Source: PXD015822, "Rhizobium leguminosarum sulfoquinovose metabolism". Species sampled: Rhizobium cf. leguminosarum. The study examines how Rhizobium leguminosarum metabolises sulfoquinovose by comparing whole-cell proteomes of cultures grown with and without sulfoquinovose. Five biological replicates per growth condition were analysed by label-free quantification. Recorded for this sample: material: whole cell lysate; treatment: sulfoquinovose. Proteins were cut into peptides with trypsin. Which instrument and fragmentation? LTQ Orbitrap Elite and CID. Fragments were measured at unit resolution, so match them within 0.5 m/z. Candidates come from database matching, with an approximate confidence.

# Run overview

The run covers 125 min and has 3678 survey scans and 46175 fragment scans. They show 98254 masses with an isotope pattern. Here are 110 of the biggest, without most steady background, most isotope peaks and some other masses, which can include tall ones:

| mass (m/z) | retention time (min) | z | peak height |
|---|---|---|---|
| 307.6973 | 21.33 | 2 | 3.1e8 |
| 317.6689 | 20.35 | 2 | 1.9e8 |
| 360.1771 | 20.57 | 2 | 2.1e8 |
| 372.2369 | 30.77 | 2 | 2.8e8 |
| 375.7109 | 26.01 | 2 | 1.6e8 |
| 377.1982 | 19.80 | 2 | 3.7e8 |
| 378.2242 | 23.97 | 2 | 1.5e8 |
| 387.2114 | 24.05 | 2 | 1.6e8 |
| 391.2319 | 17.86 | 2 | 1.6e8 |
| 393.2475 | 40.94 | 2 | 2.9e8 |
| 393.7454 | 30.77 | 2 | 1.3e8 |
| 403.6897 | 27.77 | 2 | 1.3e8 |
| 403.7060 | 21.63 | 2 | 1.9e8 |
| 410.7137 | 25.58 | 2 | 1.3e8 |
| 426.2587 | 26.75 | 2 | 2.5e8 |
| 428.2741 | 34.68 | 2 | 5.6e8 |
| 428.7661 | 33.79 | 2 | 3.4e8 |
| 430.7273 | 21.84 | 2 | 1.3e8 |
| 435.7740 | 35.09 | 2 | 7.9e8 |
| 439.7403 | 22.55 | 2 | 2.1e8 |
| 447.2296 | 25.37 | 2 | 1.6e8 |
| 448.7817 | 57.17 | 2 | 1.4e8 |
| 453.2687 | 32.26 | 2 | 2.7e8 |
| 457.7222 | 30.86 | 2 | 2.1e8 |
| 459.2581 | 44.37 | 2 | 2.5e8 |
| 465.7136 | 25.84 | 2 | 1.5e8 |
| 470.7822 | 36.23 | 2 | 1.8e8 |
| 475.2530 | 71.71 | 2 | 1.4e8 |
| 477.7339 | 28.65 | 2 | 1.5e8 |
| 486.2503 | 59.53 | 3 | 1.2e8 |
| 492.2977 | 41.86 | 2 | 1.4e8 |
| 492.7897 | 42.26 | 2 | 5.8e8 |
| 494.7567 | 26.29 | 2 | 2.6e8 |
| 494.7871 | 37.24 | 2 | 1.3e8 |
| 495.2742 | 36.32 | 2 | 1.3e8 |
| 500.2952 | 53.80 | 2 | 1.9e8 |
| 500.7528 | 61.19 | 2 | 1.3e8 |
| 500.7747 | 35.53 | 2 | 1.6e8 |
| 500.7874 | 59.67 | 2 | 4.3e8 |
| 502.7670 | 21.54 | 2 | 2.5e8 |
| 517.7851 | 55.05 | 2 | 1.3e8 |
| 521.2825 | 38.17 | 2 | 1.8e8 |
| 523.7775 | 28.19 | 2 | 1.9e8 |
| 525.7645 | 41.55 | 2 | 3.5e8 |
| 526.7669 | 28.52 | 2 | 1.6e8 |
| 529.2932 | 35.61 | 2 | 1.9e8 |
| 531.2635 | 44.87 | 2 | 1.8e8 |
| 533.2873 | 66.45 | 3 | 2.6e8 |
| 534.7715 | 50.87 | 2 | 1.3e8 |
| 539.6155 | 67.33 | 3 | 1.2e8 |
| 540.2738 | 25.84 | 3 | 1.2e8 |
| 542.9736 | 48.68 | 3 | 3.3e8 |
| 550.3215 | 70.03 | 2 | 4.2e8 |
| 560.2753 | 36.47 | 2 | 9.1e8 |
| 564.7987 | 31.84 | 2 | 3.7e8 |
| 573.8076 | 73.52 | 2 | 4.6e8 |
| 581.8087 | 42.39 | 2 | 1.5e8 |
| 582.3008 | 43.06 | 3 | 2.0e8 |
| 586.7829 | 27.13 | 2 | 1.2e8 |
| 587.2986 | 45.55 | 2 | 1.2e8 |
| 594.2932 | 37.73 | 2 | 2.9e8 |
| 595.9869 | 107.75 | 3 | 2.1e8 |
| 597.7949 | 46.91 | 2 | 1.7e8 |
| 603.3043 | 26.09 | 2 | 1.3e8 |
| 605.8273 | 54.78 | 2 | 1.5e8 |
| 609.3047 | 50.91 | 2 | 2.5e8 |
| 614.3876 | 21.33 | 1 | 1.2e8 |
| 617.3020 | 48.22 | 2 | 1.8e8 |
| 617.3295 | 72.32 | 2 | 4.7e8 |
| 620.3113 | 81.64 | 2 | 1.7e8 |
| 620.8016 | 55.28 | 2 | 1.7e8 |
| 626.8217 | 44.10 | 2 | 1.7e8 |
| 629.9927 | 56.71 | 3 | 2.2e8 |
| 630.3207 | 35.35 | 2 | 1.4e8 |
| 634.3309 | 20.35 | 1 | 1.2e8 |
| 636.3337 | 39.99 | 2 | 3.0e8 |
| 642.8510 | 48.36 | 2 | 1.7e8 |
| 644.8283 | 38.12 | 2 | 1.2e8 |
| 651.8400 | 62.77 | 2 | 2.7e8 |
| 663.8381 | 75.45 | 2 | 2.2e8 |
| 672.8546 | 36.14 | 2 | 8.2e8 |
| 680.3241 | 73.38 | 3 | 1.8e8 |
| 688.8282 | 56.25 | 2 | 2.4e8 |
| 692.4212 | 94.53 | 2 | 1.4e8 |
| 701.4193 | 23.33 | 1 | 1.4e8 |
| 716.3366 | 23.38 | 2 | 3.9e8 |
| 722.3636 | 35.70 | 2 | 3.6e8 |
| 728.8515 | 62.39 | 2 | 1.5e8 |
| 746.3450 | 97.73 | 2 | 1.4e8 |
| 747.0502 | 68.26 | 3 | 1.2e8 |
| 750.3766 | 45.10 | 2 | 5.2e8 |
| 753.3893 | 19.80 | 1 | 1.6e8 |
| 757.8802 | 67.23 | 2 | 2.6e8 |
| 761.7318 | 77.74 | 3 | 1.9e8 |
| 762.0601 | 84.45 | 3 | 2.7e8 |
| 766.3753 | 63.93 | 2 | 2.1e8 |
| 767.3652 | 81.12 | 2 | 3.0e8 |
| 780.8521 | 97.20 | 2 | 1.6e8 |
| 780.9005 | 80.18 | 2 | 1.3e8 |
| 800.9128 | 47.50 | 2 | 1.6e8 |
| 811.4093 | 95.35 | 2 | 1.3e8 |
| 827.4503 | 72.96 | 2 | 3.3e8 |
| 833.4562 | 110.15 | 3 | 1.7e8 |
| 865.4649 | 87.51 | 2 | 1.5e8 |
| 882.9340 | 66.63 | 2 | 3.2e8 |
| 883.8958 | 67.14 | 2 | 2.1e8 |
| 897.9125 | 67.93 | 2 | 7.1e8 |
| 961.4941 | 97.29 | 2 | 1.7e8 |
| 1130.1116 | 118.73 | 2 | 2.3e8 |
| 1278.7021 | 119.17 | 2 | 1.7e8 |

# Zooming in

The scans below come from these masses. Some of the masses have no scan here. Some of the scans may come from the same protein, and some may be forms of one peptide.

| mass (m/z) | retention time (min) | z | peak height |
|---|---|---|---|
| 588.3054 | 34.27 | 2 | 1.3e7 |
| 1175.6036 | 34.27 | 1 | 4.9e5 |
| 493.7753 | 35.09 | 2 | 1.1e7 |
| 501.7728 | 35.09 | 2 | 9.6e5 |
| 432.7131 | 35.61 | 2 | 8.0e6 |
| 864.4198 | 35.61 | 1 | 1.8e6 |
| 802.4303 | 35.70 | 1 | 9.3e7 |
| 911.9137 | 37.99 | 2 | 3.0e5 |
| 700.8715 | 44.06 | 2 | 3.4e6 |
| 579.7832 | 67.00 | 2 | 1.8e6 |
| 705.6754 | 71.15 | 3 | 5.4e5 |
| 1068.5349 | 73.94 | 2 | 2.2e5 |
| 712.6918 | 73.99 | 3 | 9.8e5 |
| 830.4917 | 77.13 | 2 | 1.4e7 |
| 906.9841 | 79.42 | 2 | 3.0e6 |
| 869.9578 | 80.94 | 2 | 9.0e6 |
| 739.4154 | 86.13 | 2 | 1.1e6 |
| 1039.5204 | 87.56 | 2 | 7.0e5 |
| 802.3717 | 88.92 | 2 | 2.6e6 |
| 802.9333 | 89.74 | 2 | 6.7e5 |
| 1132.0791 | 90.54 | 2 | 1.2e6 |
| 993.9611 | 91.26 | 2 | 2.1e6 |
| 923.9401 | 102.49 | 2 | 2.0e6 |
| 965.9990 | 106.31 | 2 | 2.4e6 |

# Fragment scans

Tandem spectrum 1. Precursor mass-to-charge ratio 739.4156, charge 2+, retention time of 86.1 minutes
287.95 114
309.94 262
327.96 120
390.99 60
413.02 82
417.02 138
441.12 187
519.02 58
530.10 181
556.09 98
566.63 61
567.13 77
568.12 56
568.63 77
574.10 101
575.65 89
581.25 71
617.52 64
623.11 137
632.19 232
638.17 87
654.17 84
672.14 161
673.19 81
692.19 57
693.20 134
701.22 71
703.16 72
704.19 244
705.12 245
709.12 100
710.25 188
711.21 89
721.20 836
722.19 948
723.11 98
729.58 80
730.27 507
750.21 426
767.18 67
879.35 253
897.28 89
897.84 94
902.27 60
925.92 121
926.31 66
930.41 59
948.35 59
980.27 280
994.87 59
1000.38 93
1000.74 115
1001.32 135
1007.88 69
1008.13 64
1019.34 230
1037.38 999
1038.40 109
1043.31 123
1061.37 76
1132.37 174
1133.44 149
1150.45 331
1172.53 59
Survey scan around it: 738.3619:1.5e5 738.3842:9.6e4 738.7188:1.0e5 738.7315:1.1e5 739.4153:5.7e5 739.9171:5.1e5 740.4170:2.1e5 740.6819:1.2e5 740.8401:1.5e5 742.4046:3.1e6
Peptide candidates:
* LTILGTEGYIELR (0.99)
From: Gfo/Idh/MocA family oxidoreductase (ELI19_34755, A0ABD7PF22, Rhizobium leguminosarum)
Annotated peaks: 287.95 -> y2; 309.94 -> b3-H2O; 327.96 -> b3; 417.02 -> y3; 441.12 -> b4; 519.02 -> y9 2+; 530.10 -> y4; 566.63 -> y10-H2O 2+; 575.65 -> y10 2+; 581.25 -> b6-H2O; 632.19 -> y11 2+; 693.20 -> y5; 710.25 -> b7-H2O; 711.21 -> b7-H2O isotope; 730.27 -> p-H2O 2+; 750.21 -> y6; 767.18 -> b8-H2O; 879.35 -> y7; 930.41 -> b9-H2O; 948.35 -> b9; 980.27 -> y8; 1019.34 -> y9-H2O; 1037.38 -> y9; 1038.40 -> y9 isotope; 1043.31 -> b10-H2O; 1061.37 -> b10; 1132.37 -> y10-H2O; 1150.45 -> y10; 1172.53 -> b11-H2O

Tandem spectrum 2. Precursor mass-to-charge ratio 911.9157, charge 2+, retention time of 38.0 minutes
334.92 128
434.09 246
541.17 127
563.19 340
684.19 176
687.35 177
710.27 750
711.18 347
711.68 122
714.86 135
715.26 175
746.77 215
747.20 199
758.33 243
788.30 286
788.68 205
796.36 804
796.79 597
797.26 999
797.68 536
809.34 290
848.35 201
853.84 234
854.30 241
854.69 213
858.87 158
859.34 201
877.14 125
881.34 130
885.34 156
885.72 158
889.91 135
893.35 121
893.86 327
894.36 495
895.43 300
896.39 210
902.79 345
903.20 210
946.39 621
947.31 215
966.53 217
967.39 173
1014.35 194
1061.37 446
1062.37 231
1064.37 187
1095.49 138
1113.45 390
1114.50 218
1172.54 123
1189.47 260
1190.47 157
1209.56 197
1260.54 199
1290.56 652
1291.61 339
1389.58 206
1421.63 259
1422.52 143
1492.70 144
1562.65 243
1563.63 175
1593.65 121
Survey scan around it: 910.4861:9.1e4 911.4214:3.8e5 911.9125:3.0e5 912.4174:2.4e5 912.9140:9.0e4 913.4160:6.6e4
Peptide candidates:
* TQTAMTQDHVFEVC(+57.02)R (0.99)
From: Gfo/Idh/MocA family oxidoreductase (ELI19_34755, A0ABD7PF22, Rhizobium leguminosarum)
Annotated peaks: 434.09 -> y3; 563.19 -> y4; 710.27 -> y5; 711.18 -> y5 isotope; 746.77 -> y12 2+; 797.26 -> y13 2+; 809.34 -> y6; 859.34 -> b8-H2O; 902.79 -> p-H2O 2+; 946.39 -> y7; 947.31 -> y7 isotope; 1014.35 -> b9; 1061.37 -> y8; 1062.37 -> y8 isotope; 1095.49 -> b10-H2O; 1113.45 -> b10; 1114.50 -> b10 isotope; 1189.47 -> y9; 1190.47 -> y9 isotope; 1260.54 -> b11; 1290.56 -> y10; 1291.61 -> y10 isotope; 1389.58 -> b12; 1421.63 -> y11; 1422.52 -> y11 isotope; 1492.70 -> y12; 1593.65 -> y13

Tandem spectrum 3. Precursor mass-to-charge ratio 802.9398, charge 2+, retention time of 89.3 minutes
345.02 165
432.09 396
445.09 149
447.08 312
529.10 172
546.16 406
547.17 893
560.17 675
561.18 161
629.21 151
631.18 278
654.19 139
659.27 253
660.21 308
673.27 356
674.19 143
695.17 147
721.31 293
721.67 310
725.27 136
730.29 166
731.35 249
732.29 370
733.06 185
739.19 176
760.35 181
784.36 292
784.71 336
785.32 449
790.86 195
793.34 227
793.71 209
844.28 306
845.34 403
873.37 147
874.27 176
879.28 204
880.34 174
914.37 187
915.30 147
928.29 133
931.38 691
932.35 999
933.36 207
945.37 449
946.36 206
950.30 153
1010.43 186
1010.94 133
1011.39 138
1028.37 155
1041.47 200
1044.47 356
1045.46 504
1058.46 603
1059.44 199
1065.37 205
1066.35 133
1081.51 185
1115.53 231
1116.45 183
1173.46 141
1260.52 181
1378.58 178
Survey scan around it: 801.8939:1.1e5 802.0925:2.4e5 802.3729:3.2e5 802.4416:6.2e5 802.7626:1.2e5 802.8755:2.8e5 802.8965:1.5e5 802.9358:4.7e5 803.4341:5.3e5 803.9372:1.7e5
Peptide candidates:
* IIDFALSNALNSGIR selected as M+1 (0.90)
* FEGKVVAITGGGSGIGR (0.05)
From: Glucose-1-phosphate adenylyltransferase (glgC, B5ZQ46, Rhizobium leguminosarum)
Annotated peaks (top candidate): 345.02 -> y3; 432.09 -> y4; 546.16 -> y5; 560.17 -> b5; 561.18 -> b5 isotope; 659.27 -> y6; 673.27 -> b6; 674.19 -> b6 isotope; 730.29 -> y7; 760.35 -> b7; 793.34 -> p-H2O 2+; 844.28 -> y8; 874.27 -> b8; 914.37 -> y9-NH3; 928.29 -> b9-NH3; 931.38 -> y9; 945.37 -> b9; 946.36 -> b9 isotope; 1041.47 -> b10-NH3; 1044.47 -> y10; 1058.46 -> b10; 1059.44 -> b10 isotope; 1115.53 -> y11; 1116.45 -> y11 isotope

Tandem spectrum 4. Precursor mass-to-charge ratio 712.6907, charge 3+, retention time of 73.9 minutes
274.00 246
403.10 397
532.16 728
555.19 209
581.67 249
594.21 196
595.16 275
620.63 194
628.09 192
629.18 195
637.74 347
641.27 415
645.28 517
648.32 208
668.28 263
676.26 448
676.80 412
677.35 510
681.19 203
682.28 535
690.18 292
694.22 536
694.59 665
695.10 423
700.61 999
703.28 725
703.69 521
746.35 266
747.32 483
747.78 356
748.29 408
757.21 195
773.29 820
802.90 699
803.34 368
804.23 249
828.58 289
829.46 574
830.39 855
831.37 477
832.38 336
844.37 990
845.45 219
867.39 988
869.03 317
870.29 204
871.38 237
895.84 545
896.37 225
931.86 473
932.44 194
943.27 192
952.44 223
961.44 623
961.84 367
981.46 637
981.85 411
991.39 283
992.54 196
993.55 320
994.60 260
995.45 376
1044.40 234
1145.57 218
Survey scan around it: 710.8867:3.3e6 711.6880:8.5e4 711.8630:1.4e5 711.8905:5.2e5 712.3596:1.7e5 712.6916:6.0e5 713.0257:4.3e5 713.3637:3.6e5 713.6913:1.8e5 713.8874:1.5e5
Peptide candidates:
* DVMTDKPGVTTFAQLEEVR (0.99)
From: Gfo/Idh/MocA family oxidoreductase (ELI19_34755, A0ABD7PF22, Rhizobium leguminosarum)
Annotated peaks: 274.00 -> y2; 403.10 -> y3; 532.16 -> y4; 641.27 -> y17 3+; 645.28 -> y5; 682.28 -> b13 2+; 690.18 -> b6; 746.35 -> b14 2+; 773.29 -> y6; 802.90 -> b15 2+; 844.37 -> y7; 867.39 -> b16 2+; 895.84 -> y16 2+; 931.86 -> b17 2+; 943.27 -> b9; 952.44 -> y17-H2O 2+; 961.44 -> y17 2+; 981.46 -> b18 2+; 991.39 -> y8; 992.54 -> y8 isotope; 1044.40 -> b10; 1145.57 -> b11

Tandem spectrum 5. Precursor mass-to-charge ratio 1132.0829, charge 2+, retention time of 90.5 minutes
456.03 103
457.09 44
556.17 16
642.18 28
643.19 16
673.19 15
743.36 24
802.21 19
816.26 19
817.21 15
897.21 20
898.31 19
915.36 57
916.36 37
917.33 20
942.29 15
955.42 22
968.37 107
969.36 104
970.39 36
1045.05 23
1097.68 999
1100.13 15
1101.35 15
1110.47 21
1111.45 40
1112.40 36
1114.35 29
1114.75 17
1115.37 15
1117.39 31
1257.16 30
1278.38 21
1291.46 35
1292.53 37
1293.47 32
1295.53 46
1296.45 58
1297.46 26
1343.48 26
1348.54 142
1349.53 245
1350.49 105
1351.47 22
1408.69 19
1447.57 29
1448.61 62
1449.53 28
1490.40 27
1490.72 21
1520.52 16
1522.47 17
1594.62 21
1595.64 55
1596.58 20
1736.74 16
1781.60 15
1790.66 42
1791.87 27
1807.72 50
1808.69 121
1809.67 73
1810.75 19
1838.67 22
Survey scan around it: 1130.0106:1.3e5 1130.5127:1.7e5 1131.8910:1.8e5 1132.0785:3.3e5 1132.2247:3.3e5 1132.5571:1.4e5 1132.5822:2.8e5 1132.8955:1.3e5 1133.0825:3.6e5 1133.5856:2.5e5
Peptide candidates:
* GLLAAGGEFVGYC(+57.02)PQTSVPALR (0.90)
From: Gfo/Idh/MocA family oxidoreductase (ELI19_34755, A0ABD7PF22, Rhizobium leguminosarum)
Annotated peaks: 456.03 -> y4; 642.18 -> y6; 643.19 -> y6 isotope; 743.36 -> y7; 816.26 -> b9; 915.36 -> b10; 916.36 -> b10 isotope; 968.37 -> y9; 1110.47 -> y10-H2O; 1111.45 -> y10-NH3; 1112.40 -> y10-NH3 isotope; 1117.39 -> b12-H2O; 1291.46 -> y11; 1295.53 -> b13; 1348.54 -> y12; 1447.57 -> y13; 1594.62 -> y14; 1790.66 -> b18-NH3; 1807.72 -> b18

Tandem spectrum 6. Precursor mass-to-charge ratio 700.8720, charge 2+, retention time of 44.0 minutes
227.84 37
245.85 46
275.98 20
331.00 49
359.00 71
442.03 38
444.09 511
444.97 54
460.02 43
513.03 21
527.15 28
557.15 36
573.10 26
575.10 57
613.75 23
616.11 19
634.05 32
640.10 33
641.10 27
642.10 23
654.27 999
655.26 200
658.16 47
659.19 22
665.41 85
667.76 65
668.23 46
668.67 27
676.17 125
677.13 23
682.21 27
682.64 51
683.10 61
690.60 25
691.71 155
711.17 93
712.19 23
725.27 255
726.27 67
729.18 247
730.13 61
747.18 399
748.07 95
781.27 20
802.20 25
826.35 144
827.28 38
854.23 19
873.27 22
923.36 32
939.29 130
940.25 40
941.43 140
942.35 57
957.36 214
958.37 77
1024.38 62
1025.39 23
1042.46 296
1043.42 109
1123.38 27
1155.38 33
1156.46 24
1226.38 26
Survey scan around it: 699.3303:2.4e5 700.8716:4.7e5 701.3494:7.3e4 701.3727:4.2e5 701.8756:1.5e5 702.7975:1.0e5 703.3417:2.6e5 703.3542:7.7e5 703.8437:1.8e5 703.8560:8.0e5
Peptide candidates: no confident match

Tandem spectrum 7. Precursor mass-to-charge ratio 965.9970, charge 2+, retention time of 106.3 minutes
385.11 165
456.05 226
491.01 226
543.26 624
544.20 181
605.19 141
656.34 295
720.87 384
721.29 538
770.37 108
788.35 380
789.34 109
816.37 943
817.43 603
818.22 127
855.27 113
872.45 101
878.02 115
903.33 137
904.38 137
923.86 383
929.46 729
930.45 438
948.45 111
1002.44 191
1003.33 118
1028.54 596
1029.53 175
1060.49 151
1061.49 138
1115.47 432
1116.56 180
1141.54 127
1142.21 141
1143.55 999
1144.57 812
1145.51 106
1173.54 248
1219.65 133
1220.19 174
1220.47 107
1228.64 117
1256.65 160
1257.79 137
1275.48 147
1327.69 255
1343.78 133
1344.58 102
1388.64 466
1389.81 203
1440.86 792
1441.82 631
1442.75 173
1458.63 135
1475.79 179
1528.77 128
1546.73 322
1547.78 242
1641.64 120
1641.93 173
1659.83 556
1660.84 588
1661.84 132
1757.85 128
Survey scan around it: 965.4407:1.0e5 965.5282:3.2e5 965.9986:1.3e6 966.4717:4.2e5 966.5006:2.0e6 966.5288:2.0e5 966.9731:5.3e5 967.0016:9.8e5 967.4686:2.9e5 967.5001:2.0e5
Peptide candidates:
* LFDDPSIDVIC(+57.02)ISAIPR (0.99)
From: Gfo/Idh/MocA family oxidoreductase (ELI19_34755, A0ABD7PF22, Rhizobium leguminosarum)
Annotated peaks: 385.11 -> y3; 491.01 -> b4; 543.26 -> y5; 544.20 -> y5 isotope; 656.34 -> y6; 721.29 -> y13 2+; 770.37 -> b7-H2O; 788.35 -> b7; 789.34 -> b7 isotope; 816.37 -> y7; 817.43 -> y7 isotope; 903.33 -> b8; 929.46 -> y8; 930.45 -> y8 isotope; 1002.44 -> b9; 1003.33 -> b9 isotope; 1028.54 -> y9; 1029.53 -> y9 isotope; 1115.47 -> b10; 1116.56 -> b10 isotope; 1143.55 -> y10; 1144.57 -> y10 isotope; 1256.65 -> y11; 1257.79 -> y11 isotope; 1275.48 -> b11; 1343.78 -> y12; 1388.64 -> b12; 1389.81 -> b12 isotope; 1440.86 -> y13; 1441.82 -> y13 isotope; 1475.79 -> b13; 1528.77 -> b14-H2O; 1546.73 -> b14; 1547.78 -> b14 isotope; 1659.83 -> b15; 1660.84 -> b15 isotope

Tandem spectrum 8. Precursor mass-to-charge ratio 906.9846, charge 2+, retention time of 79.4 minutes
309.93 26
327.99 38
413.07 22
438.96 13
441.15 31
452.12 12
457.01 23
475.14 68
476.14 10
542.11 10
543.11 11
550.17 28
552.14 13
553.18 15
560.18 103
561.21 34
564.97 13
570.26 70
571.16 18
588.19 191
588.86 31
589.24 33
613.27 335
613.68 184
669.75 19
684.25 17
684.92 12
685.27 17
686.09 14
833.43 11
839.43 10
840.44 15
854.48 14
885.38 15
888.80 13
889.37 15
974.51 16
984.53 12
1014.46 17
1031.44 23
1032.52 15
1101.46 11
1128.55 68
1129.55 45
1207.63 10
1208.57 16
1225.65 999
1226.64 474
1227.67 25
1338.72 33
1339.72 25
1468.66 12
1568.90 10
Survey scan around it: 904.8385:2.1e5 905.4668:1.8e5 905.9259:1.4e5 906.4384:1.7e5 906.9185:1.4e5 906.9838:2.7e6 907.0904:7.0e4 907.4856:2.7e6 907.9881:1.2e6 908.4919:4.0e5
Peptide candidates:
* FPTEIPPGAPGTQVVFR (0.99)
From: Lipoprotein (HLI17_26895, A0A7Y2W812, Rhizobium laguerreae)
Annotated peaks: 327.99 -> b3-H2O; 457.01 -> b4-H2O; 475.14 -> b4; 476.14 -> b4 isotope; 560.18 -> a5; 570.26 -> b5-H2O; 571.16 -> b5-H2O isotope; 588.19 -> b5; 613.27 -> y12 2+; 1031.44 -> y10; 1032.52 -> y10 isotope; 1128.55 -> y11; 1129.55 -> y11 isotope; 1225.65 -> y12; 1226.64 -> y12 isotope; 1338.72 -> y13; 1339.72 -> y13 isotope

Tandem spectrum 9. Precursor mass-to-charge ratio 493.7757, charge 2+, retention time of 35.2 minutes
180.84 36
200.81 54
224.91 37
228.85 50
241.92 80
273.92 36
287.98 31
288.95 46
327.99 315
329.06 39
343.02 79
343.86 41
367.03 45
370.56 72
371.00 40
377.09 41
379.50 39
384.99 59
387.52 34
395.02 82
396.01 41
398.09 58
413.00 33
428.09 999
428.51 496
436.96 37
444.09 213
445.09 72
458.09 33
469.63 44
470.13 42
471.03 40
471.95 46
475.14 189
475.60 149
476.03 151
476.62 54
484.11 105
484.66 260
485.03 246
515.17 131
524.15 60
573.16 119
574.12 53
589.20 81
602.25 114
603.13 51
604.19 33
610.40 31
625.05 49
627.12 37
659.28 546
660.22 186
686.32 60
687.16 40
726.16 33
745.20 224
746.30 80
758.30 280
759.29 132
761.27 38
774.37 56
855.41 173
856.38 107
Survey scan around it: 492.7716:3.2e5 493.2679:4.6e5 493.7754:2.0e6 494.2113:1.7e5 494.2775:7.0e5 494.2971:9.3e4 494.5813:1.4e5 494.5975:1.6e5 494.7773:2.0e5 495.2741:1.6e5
Peptide candidates:
* MPVGSGALVR (0.99)
From: Lipoprotein (HLI17_26895, A0A7Y2W812, Rhizobium laguerreae)
Annotated peaks: 327.99 -> b3; 367.03 -> b4-H2O; 384.99 -> b4; 428.09 -> y9 2+; 444.09 -> a5; 484.66 -> p-H2O 2+; 515.17 -> y5; 602.25 -> y6; 603.13 -> y6 isotope; 659.28 -> y7; 660.22 -> y7 isotope; 758.30 -> y8; 759.29 -> y8 isotope; 855.41 -> y9; 856.38 -> y9 isotope

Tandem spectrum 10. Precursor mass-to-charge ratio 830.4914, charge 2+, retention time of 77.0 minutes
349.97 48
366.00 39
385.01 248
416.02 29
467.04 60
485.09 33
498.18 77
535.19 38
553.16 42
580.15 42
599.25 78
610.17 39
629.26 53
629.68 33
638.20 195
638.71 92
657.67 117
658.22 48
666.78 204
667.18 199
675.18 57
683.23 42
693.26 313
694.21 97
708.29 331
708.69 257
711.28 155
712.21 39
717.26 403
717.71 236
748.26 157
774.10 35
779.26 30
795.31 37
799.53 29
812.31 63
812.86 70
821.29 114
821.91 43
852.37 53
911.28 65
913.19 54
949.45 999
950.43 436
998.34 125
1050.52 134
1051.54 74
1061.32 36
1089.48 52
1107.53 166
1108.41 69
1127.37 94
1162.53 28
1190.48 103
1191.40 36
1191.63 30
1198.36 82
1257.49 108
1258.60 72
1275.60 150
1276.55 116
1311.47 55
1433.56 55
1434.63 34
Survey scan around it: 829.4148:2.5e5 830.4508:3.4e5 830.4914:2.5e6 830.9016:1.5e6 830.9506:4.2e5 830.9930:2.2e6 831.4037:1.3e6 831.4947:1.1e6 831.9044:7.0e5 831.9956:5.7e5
Peptide candidates:
* LITGPAGTPGPVTLPIR (0.99)
From: Lipoprotein (HLI17_26895, A0A7Y2W812, Rhizobium laguerreae)
Annotated peaks: 385.01 -> y3 or b4; 498.18 -> y4; 535.19 -> b6-H2O; 553.16 -> b6; 599.25 -> y5; 610.17 -> b7; 638.20 -> y13 2+; 666.78 -> y14 2+; 693.26 -> b8-H2O; 694.21 -> b8-H2O isotope; 708.29 -> y15-H2O 2+; 711.28 -> b8; 712.21 -> b8 isotope; 717.26 -> y15 2+; 795.31 -> y7; 821.29 -> p-H2O 2+; 852.37 -> y8; 949.45 -> y9; 950.43 -> y9 isotope; 1050.52 -> y10; 1051.54 -> y10 isotope; 1089.48 -> y11-H2O; 1107.53 -> y11; 1108.41 -> y11 isotope; 1162.53 -> b13; 1275.60 -> y13 or b14

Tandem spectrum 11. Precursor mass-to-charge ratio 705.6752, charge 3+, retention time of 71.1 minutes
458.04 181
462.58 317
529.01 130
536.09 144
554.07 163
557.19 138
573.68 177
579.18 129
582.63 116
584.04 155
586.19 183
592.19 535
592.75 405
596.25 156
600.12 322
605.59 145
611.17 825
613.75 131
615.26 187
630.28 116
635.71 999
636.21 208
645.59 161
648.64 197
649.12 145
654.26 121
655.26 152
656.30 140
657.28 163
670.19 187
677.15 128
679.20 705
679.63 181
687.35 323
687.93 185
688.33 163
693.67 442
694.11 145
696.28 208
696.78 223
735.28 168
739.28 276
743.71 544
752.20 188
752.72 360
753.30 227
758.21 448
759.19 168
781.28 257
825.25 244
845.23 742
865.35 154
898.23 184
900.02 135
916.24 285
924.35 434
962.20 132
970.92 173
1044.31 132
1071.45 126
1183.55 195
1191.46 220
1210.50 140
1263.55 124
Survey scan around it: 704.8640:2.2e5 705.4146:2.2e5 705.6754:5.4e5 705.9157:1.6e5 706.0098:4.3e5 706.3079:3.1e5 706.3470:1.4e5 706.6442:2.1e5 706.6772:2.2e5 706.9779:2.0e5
Peptide candidates:
* KDDPQQIVFQASFGDYTR (0.99)
From: a variant or close relative of Lipoprotein (HLI17_26895, A0A7Y2W812, Rhizobium laguerreae)
Annotated peaks: 462.58 -> b8 2+; 536.09 -> y4-H2O or b9 2+; 554.07 -> y4; 596.25 -> y10 2+; 600.12 -> b10 2+; 611.17 -> y5; 635.71 -> b11 2+; 679.20 -> b12 2+; 743.71 -> b13-H2O 2+; 752.72 -> b13 2+; 758.21 -> y6; 759.19 -> y6 isotope; 781.28 -> b14 2+; 825.25 -> b7; 845.23 -> y7; 916.24 -> y8; 924.35 -> b8; 970.92 -> b17 2+; 1044.31 -> y9; 1071.45 -> b9; 1191.46 -> y10

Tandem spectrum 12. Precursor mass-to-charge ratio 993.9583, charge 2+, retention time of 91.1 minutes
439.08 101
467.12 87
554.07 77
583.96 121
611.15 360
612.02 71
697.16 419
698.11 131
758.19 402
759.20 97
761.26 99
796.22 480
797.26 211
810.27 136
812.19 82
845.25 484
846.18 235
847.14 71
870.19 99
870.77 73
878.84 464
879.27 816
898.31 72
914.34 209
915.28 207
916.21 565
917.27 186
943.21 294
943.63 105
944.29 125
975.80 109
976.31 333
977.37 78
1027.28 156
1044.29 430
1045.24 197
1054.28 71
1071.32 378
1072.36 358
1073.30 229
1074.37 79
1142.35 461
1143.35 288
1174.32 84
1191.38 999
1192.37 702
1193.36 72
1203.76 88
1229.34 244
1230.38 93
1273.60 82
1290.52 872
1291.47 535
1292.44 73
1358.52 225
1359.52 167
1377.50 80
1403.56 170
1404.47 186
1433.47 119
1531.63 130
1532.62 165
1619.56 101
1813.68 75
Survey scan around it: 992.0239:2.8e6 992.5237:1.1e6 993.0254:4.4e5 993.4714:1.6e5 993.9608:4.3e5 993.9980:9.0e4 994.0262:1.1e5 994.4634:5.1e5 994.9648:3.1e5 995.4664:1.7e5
Compared with scan 11, the neutral mass is about 128.10 Da lighter. The peaks in common include that scan's y4, y5, y6, y7, y8, y9 and y10. Moved by the same mass: scan 11's b7 to 697.16 (b6 here), b8 to 796.22 (b7 here), b9 to 943.21 (b8 here).
Peptide candidates:
* DDPQQIVFQASFGDYTR (0.99)
From: a variant or close relative of Lipoprotein (HLI17_26895, A0A7Y2W812, Rhizobium laguerreae)
Annotated peaks: 439.08 -> y3; 554.07 -> y4; 583.96 -> b5; 611.15 -> y5; 612.02 -> y5 isotope; 697.16 -> b6; 698.11 -> b6 isotope; 758.19 -> y6; 759.20 -> y6 isotope; 796.22 -> b7; 797.26 -> b7 isotope; 845.25 -> y7; 846.18 -> y7 isotope; 879.27 -> y15 2+; 898.31 -> y8-H2O; 916.21 -> y8; 917.27 -> y8 isotope; 943.21 -> b8; 1027.28 -> y9-NH3; 1044.29 -> y9; 1045.24 -> y9 isotope; 1054.28 -> b9-NH3; 1071.32 -> b9; 1142.35 -> b10; 1143.35 -> b10 isotope; 1174.32 -> y10-NH3; 1191.38 -> y10; 1192.37 -> y10 isotope; 1229.34 -> b11; 1230.38 -> b11 isotope; 1290.52 -> y11; 1291.47 -> y11 isotope; 1358.52 -> b12-H2O; 1359.52 -> b12-H2O isotope; 1403.56 -> y12; 1404.47 -> y12 isotope; 1433.47 -> b13; 1531.63 -> y13

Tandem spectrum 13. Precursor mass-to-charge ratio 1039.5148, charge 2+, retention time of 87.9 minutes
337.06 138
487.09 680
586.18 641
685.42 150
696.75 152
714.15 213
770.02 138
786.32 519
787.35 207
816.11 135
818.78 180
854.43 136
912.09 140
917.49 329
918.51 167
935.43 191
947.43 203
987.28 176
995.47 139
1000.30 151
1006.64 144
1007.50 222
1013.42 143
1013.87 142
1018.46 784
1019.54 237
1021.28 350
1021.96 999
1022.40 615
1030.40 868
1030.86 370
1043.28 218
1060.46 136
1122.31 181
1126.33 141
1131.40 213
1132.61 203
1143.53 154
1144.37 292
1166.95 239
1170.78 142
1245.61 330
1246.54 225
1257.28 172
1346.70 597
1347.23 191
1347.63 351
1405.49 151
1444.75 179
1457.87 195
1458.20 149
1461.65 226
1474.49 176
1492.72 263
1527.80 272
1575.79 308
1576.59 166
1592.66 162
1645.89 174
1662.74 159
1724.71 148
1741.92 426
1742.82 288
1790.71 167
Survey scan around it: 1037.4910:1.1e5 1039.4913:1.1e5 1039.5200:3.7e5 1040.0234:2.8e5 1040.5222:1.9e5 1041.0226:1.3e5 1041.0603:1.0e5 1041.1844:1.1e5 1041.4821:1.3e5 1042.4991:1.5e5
Peptide candidates:
* QC(+57.02)TLNDTNLTMTVVAQLR (0.90)
From: Lipoprotein (HLI17_26895, A0A7Y2W812, Rhizobium laguerreae)
Annotated peaks: 487.09 -> y4; 586.18 -> y5; 685.42 -> y6; 714.15 -> b6-H2O; 786.32 -> y7; 787.35 -> y7 isotope; 816.11 -> b7-NH3; 917.49 -> y8; 918.51 -> y8 isotope; 947.43 -> b8; 1018.46 -> y9; 1019.54 -> y9 isotope; 1030.40 -> p-H2O 2+; 1043.28 -> b9-NH3; 1060.46 -> b9; 1131.40 -> y10; 1143.53 -> b10-H2O; 1144.37 -> b10-NH3; 1245.61 -> y11; 1246.54 -> y11 isotope; 1346.70 -> y12; 1444.75 -> y13-NH3; 1461.65 -> y13; 1474.49 -> b13-H2O; 1492.72 -> b13; 1575.79 -> y14; 1662.74 -> b15; 1790.71 -> b16

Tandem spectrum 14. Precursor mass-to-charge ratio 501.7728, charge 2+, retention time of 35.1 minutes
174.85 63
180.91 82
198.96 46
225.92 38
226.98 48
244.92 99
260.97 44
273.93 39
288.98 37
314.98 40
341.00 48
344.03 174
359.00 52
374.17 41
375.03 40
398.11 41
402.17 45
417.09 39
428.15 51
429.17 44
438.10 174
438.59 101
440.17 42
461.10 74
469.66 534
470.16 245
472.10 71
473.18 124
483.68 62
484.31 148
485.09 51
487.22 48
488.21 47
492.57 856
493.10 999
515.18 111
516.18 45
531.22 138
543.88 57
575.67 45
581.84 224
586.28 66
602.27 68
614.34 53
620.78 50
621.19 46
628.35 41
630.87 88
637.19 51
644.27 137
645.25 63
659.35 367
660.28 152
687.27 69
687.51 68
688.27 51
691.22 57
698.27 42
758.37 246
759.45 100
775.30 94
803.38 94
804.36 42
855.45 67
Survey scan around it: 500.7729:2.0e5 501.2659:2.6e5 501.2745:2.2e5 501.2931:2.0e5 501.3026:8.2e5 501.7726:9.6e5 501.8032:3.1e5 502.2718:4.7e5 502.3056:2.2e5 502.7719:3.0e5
Relative to scan 9, the neutral mass is about 15.99 Da heavier. Recurring here: scan 9's y5, y6, y7, y8, y9 and y9 2+. Shifted by that mass: that scan's b3 to 344.03.
Peptide candidates:
* M(+15.99)PVGSGALVR (0.98)
From: Lipoprotein (HLI17_26895, A0A7Y2W812, Rhizobium laguerreae)
Annotated peaks: 226.98 -> b2-H2O; 244.92 -> b2; 344.03 -> b3; 428.15 -> y9 2+; 440.17 -> y4-H2O; 470.16 -> b5-H2O; 492.57 -> p-H2O 2+; 515.18 -> y5; 516.18 -> y5 isotope; 602.27 -> y6; 659.35 -> y7; 660.28 -> y7 isotope; 758.37 -> y8; 759.45 -> y8 isotope; 855.45 -> y9

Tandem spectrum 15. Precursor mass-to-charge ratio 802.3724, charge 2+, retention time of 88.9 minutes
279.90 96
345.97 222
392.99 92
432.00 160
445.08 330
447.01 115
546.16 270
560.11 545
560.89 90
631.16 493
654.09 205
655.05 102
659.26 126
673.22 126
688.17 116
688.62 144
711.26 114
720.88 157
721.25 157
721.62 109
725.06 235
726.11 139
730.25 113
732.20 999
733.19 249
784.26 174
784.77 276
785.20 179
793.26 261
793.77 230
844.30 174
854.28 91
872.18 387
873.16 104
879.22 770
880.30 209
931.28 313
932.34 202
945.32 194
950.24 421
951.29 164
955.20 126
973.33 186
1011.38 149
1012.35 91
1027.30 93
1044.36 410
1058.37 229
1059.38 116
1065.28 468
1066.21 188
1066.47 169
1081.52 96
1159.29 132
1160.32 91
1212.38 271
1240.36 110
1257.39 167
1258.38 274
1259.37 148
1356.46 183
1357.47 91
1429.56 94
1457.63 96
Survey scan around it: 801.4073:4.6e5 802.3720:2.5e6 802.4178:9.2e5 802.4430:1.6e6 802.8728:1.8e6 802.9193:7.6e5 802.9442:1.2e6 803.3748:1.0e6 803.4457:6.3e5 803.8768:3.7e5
Peptide candidates:
* LDYFDAFTADVGNR (0.99)
From: Gfo/Idh/MocA family oxidoreductase (ELI19_34755, A0ABD7PF22, Rhizobium leguminosarum)
Annotated peaks: 345.97 -> y3; 445.08 -> y4; 560.11 -> y5; 631.16 -> y6; 654.09 -> b5; 655.05 -> b5 isotope; 688.17 -> y12 2+; 725.06 -> b6; 726.11 -> b6 isotope; 732.20 -> y7; 733.19 -> y7 isotope; 793.26 -> p-H2O 2+; 854.28 -> b7-H2O; 872.18 -> b7; 873.16 -> b7 isotope; 879.22 -> y8; 880.30 -> y8 isotope; 950.24 -> y9; 951.29 -> y9 isotope; 955.20 -> b8-H2O; 973.33 -> b8; 1044.36 -> b9; 1065.28 -> y10; 1066.21 -> y10 isotope; 1159.29 -> b10; 1160.32 -> b10 isotope; 1212.38 -> y11; 1240.36 -> b11-H2O; 1258.38 -> b11; 1259.37 -> b11 isotope; 1429.56 -> b13

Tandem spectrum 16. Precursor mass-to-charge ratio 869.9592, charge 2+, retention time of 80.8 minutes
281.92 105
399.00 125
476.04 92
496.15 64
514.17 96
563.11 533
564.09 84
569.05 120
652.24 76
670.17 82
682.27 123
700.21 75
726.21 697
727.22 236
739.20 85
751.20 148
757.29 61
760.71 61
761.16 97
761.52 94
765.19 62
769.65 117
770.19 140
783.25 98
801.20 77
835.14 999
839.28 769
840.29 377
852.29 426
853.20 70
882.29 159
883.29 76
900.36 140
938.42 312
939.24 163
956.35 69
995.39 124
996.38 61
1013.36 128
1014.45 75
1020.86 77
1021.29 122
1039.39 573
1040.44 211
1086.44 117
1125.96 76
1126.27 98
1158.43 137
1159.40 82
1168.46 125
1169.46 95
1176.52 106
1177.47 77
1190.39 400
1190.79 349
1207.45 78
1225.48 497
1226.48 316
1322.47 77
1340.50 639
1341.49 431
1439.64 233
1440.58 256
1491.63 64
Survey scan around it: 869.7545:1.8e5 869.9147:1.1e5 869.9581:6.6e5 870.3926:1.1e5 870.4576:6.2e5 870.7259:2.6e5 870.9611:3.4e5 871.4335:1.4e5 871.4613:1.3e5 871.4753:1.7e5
Peptide candidates:
* ISVVDGETVLYSEVTK (0.99)
From: Lipoprotein (HLI17_26895, A0A7Y2W812, Rhizobium laguerreae)
Annotated peaks: 281.92 -> b3-H2O; 399.00 -> b4; 476.04 -> y4; 496.15 -> b5-H2O; 514.17 -> b5; 563.11 -> y5; 564.09 -> y5 isotope; 682.27 -> b7-H2O; 700.21 -> b7; 726.21 -> y6; 727.22 -> y6 isotope; 760.71 -> y14-H2O 2+; 783.25 -> b8-H2O; 801.20 -> b8; 839.28 -> y7; 840.29 -> y7 isotope; 882.29 -> b9-H2O; 883.29 -> b9-H2O isotope; 900.36 -> b9; 938.42 -> y8; 939.24 -> y8 isotope; 995.39 -> b10-H2O; 1013.36 -> b10; 1014.45 -> b10 isotope; 1039.39 -> y9; 1040.44 -> y9 isotope; 1158.43 -> b11-H2O; 1159.40 -> b11-H2O isotope; 1168.46 -> y10; 1169.46 -> y10 isotope; 1176.52 -> b11; 1177.47 -> b11 isotope; 1207.45 -> y11-H2O; 1225.48 -> y11; 1226.48 -> y11 isotope; 1322.47 -> y12-H2O; 1340.50 -> y12; 1341.49 -> y12 isotope; 1439.64 -> y13; 1440.58 -> y13 isotope; 1491.63 -> b14

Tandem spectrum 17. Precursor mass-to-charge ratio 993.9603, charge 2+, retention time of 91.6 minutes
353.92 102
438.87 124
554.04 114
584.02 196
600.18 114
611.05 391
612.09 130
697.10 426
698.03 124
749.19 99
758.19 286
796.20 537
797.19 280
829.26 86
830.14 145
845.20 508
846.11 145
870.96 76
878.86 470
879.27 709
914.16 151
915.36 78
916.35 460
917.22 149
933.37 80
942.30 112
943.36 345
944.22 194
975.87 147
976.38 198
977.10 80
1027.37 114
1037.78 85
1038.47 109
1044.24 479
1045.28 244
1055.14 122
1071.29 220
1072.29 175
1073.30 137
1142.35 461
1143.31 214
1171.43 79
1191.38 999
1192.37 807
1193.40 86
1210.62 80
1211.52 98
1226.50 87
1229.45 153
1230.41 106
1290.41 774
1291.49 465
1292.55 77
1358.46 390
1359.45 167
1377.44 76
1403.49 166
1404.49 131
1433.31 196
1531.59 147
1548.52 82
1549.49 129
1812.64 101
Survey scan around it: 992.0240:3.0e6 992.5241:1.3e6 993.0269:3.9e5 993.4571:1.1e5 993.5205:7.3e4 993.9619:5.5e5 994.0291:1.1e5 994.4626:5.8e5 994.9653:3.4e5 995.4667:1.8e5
Same precursor as scan 12. Shared peaks include scan 12's y7, y8, y9, y10, y11, y12, y13 and y15 2+.
Peptide candidates:
* DDPQQIVFQASFGDYTR (0.99)
From: a variant or close relative of Lipoprotein (HLI17_26895, A0A7Y2W812, Rhizobium laguerreae)
Annotated peaks: 438.87 -> b4-NH3; 554.04 -> y4; 584.02 -> b5; 611.05 -> y5; 612.09 -> y5 isotope; 697.10 -> b6; 698.03 -> b6 isotope; 758.19 -> y6; 796.20 -> b7; 797.19 -> b7 isotope; 830.14 -> y14 2+; 845.20 -> y7; 846.11 -> y7 isotope; 879.27 -> y15 2+; 916.35 -> y8; 917.22 -> y8 isotope; 943.36 -> b8; 944.22 -> b8 isotope; 1044.24 -> y9; 1045.28 -> y9 isotope; 1071.29 -> b9; 1072.29 -> b9 isotope; 1142.35 -> b10; 1143.31 -> b10 isotope; 1191.38 -> y10; 1192.37 -> y10 isotope; 1229.45 -> b11; 1230.41 -> b11 isotope; 1290.41 -> y11; 1291.49 -> y11 isotope; 1358.46 -> b12-H2O; 1403.49 -> y12; 1404.49 -> y12 isotope; 1531.59 -> y13; 1548.52 -> b14; 1812.64 -> b16

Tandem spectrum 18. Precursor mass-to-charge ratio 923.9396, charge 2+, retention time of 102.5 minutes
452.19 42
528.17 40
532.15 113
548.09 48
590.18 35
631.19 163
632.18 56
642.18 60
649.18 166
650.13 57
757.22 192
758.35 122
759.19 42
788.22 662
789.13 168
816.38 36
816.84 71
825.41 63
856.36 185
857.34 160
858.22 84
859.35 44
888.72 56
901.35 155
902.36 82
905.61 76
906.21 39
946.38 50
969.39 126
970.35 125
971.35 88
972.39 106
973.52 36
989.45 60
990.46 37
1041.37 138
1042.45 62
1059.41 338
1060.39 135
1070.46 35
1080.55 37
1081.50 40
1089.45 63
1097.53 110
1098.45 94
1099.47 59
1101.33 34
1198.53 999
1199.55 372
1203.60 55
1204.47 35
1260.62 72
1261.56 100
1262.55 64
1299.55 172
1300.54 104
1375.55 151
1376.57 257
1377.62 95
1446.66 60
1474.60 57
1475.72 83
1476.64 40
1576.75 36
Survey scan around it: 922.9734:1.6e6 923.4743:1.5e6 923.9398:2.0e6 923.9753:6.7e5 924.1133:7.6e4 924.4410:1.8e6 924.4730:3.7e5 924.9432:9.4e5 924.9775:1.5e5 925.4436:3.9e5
Peptide candidates:
* VDWFTPEALPTWGDGR (0.99)
From: Gfo/Idh/MocA family oxidoreductase (ELI19_34755, A0ABD7PF22, Rhizobium leguminosarum)
Annotated peaks: 548.09 -> b4; 590.18 -> y5; 631.19 -> b5-H2O; 649.18 -> b5; 650.13 -> b5 isotope; 788.22 -> y7; 789.13 -> y7 isotope; 816.84 -> y14 2+; 901.35 -> y8; 902.36 -> y8 isotope; 946.38 -> b8; 972.39 -> y9; 973.52 -> y9 isotope; 1041.37 -> b9-H2O; 1042.45 -> b9-H2O isotope; 1059.41 -> b9; 1060.39 -> b9 isotope; 1101.33 -> y10; 1198.53 -> y11; 1199.55 -> y11 isotope; 1299.55 -> y12; 1300.54 -> y12 isotope; 1446.66 -> y13

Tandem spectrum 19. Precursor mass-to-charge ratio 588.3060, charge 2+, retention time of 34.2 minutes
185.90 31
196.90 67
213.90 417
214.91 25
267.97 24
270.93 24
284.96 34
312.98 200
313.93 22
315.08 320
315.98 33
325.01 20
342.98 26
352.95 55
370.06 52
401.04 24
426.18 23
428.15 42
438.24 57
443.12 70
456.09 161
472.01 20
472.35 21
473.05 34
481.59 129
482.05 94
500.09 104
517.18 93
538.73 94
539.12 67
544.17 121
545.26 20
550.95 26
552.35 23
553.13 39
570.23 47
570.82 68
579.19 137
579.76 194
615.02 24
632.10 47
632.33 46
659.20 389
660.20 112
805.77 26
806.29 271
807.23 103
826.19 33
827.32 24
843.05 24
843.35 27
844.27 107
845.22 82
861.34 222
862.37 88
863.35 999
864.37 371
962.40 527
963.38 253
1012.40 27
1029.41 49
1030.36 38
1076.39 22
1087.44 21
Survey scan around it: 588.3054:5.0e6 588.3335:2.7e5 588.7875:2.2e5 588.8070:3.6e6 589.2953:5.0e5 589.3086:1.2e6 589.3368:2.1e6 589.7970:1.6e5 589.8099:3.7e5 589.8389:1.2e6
Peptide candidates:
* VNVGFDTQPAK (0.99)
From: Lipoprotein (HLI17_26895, A0A7Y2W812, Rhizobium laguerreae)
Annotated peaks: 196.90 -> b2-NH3; 213.90 -> b2; 312.98 -> b3; 315.08 -> y3; 370.06 -> b4; 426.18 -> y4-NH3; 443.12 -> y4; 481.59 -> y9 2+; 500.09 -> b5-NH3; 517.18 -> b5; 538.73 -> y10 2+; 544.17 -> y5; 545.26 -> y5 isotope; 579.19 -> p-H2O 2+; 632.10 -> b6; 659.20 -> y6; 660.20 -> y6 isotope; 806.29 -> y7; 807.23 -> y7 isotope; 843.35 -> b8-H2O; 844.27 -> b8-NH3; 861.34 -> b8; 862.37 -> b8 isotope; 863.35 -> y8; 864.37 -> y8 isotope; 962.40 -> y9; 963.38 -> y9 isotope; 1012.40 -> b10-NH3; 1029.41 -> b10; 1030.36 -> b10 isotope; 1076.39 -> y10

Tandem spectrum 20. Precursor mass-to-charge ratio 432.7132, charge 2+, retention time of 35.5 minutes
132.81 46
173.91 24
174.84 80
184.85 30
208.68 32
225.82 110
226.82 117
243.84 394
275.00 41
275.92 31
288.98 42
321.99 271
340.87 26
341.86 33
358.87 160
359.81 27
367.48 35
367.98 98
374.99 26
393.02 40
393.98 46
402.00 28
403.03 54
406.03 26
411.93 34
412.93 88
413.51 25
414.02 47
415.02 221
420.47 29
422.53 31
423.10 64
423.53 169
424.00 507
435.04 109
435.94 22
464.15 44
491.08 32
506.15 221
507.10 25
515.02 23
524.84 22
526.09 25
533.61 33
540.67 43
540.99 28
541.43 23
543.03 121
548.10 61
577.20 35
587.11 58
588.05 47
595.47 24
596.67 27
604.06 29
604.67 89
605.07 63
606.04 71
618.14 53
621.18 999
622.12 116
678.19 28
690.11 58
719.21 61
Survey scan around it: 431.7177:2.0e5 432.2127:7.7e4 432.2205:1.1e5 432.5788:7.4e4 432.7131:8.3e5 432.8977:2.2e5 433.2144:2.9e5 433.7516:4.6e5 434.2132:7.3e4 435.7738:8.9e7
Peptide candidates:
* DQDAIFR (0.98)
From: Lipoprotein (HLI17_26895, A0A7Y2W812, Rhizobium laguerreae)
Annotated peaks: 174.84 -> y1; 225.82 -> b2-H2O; 226.82 -> b2-NH3; 243.84 -> b2; 321.99 -> y2; 340.87 -> b3-H2O; 341.86 -> b3-NH3; 358.87 -> b3; 359.81 -> b3 isotope; 402.00 -> a4; 411.93 -> b4-H2O; 412.93 -> b4-NH3; 424.00 -> p-H2O 2+; 435.04 -> y3; 435.94 -> y3 isotope; 506.15 -> y4; 507.10 -> y4 isotope; 526.09 -> b5-NH3; 543.03 -> b5; 621.18 -> y5; 622.12 -> y5 isotope; 690.11 -> b6

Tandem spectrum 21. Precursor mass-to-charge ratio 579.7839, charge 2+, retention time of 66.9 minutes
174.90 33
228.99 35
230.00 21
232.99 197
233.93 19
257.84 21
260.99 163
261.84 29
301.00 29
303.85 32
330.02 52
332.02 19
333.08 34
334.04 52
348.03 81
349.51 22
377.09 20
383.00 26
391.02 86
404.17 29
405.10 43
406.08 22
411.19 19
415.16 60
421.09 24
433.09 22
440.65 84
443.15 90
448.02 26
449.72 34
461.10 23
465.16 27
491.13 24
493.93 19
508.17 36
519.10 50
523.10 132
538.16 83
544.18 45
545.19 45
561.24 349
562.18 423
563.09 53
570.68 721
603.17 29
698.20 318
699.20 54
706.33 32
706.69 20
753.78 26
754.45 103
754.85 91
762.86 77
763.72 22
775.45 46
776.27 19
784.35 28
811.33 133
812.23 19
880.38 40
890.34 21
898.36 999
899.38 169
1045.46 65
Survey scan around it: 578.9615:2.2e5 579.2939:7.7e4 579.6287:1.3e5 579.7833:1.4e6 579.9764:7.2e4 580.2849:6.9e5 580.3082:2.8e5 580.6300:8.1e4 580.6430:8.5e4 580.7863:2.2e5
Peptide candidates:
* IFSIC(+57.02)FSER (0.99)
From: Gfo/Idh/MocA family oxidoreductase (ELI19_34755, A0ABD7PF22, Rhizobium leguminosarum)
Annotated peaks: 174.90 -> y1; 232.99 -> a2; 260.99 -> b2; 330.02 -> b3-H2O; 348.03 -> b3; 391.02 -> y3; 440.65 -> y7-H2O 2+; 443.15 -> b4-H2O; 449.72 -> y7 2+; 461.10 -> b4; 523.10 -> y8 2+; 538.16 -> y4; 570.68 -> p-H2O 2+; 603.17 -> b5-H2O; 698.20 -> y5; 699.20 -> y5 isotope; 811.33 -> y6; 812.23 -> y6 isotope; 880.38 -> y7-H2O; 898.36 -> y7; 899.38 -> y7 isotope; 1045.46 -> y8

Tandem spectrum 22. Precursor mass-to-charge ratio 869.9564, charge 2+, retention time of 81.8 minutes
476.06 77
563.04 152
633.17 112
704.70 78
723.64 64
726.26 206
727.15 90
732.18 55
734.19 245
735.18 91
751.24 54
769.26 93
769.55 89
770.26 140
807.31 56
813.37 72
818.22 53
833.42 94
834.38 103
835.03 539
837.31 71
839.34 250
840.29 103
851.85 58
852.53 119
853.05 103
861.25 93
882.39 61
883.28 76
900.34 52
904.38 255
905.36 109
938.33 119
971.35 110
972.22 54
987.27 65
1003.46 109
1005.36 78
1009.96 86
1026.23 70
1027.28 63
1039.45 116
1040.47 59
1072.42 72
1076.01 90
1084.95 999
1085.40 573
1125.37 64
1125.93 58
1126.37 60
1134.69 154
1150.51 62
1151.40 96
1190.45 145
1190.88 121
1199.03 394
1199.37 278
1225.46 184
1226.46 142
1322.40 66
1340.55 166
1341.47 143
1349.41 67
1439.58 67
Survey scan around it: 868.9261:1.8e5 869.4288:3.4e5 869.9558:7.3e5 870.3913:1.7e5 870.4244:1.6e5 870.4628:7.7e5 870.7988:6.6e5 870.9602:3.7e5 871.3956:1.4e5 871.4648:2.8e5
The same precursor as scan 16. Shared peaks include scan 16's y4, y6, y7, y8, y9, y11, y12 and y13.
Peptide candidates:
* ISVVDGETVLYSEVTK (0.99)
From: Lipoprotein (HLI17_26895, A0A7Y2W812, Rhizobium laguerreae)
Annotated peaks: 476.06 -> y4; 726.26 -> y6; 727.15 -> y6 isotope; 770.26 -> y14 2+; 813.37 -> y15 2+; 839.34 -> y7; 840.29 -> y7 isotope; 882.39 -> b9-H2O; 900.34 -> b9; 938.33 -> y8; 1039.45 -> y9; 1040.47 -> y9 isotope; 1150.51 -> y10-H2O; 1225.46 -> y11; 1226.46 -> y11 isotope; 1340.55 -> y12; 1341.47 -> y12 isotope; 1439.58 -> y13

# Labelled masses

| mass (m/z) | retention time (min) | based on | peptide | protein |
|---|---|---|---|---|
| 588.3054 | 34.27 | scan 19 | VNVGFDTQPAK | Lipoprotein (A0A7Y2W812) |
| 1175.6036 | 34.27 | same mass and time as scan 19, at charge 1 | VNVGFDTQPAK | Lipoprotein (A0A7Y2W812) |
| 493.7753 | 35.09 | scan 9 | MPVGSGALVR | Lipoprotein (A0A7Y2W812) |
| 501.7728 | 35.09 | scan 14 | M(+15.99)PVGSGALVR | Lipoprotein (A0A7Y2W812) |
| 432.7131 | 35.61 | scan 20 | DQDAIFR | Lipoprotein (A0A7Y2W812) |
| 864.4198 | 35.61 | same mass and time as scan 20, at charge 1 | DQDAIFR | Lipoprotein (A0A7Y2W812) |
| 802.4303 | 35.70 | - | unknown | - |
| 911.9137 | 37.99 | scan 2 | TQTAMTQDHVFEVC(+57.02)R | Gfo/Idh/MocA family oxidoreductase (A0ABD7PF22) |
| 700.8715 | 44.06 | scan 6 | unknown | - |
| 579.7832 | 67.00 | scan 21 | IFSIC(+57.02)FSER | Gfo/Idh/MocA family oxidoreductase (A0ABD7PF22) |
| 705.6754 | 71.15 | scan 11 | KDDPQQIVFQASFGDYTR | a variant or close relative of Lipoprotein (A0A7Y2W812) |
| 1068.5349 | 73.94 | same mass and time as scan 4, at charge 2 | DVMTDKPGVTTFAQLEEVR | Gfo/Idh/MocA family oxidoreductase (A0ABD7PF22) |
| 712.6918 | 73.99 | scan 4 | DVMTDKPGVTTFAQLEEVR | Gfo/Idh/MocA family oxidoreductase (A0ABD7PF22) |
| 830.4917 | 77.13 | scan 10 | LITGPAGTPGPVTLPIR | Lipoprotein (A0A7Y2W812) |
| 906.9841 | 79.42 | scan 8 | FPTEIPPGAPGTQVVFR | Lipoprotein (A0A7Y2W812) |
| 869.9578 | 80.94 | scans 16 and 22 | ISVVDGETVLYSEVTK | Lipoprotein (A0A7Y2W812) |
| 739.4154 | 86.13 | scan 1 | LTILGTEGYIELR | Gfo/Idh/MocA family oxidoreductase (A0ABD7PF22) |
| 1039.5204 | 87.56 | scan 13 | QC(+57.02)TLNDTNLTMTVVAQLR | Lipoprotein (A0A7Y2W812) |
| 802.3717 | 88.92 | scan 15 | LDYFDAFTADVGNR | Gfo/Idh/MocA family oxidoreductase (A0ABD7PF22) |
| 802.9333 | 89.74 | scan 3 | IIDFALSNALNSGIR selected as M+1 | glgC |
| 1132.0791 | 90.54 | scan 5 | GLLAAGGEFVGYC(+57.02)PQTSVPALR | Gfo/Idh/MocA family oxidoreductase (A0ABD7PF22) |
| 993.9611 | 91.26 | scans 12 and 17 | DDPQQIVFQASFGDYTR | a variant or close relative of Lipoprotein (A0A7Y2W812) |
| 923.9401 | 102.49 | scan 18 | VDWFTPEALPTWGDGR | Gfo/Idh/MocA family oxidoreductase (A0ABD7PF22) |
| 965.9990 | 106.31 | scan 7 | LFDDPSIDVIC(+57.02)ISAIPR | Gfo/Idh/MocA family oxidoreductase (A0ABD7PF22) |

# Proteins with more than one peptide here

- Scans 1, 2, 4, 5, 7, 15, 18 and 21: 8 peptides of Gfo/Idh/MocA family oxidoreductase (ELI19_34755, A0ABD7PF22, Rhizobium leguminosarum). These scans cover residues 20-41, 59-75, 90-108, 117-125, 233-261 and 293-321 of its 336 residues.
- Scans 8, 9, 10, 11, 12, 13, 14, 16, 17, 19, 20 and 22: 9 peptides of Lipoprotein (HLI17_26895, A0A7Y2W812, Rhizobium laguerreae) or of its close relatives.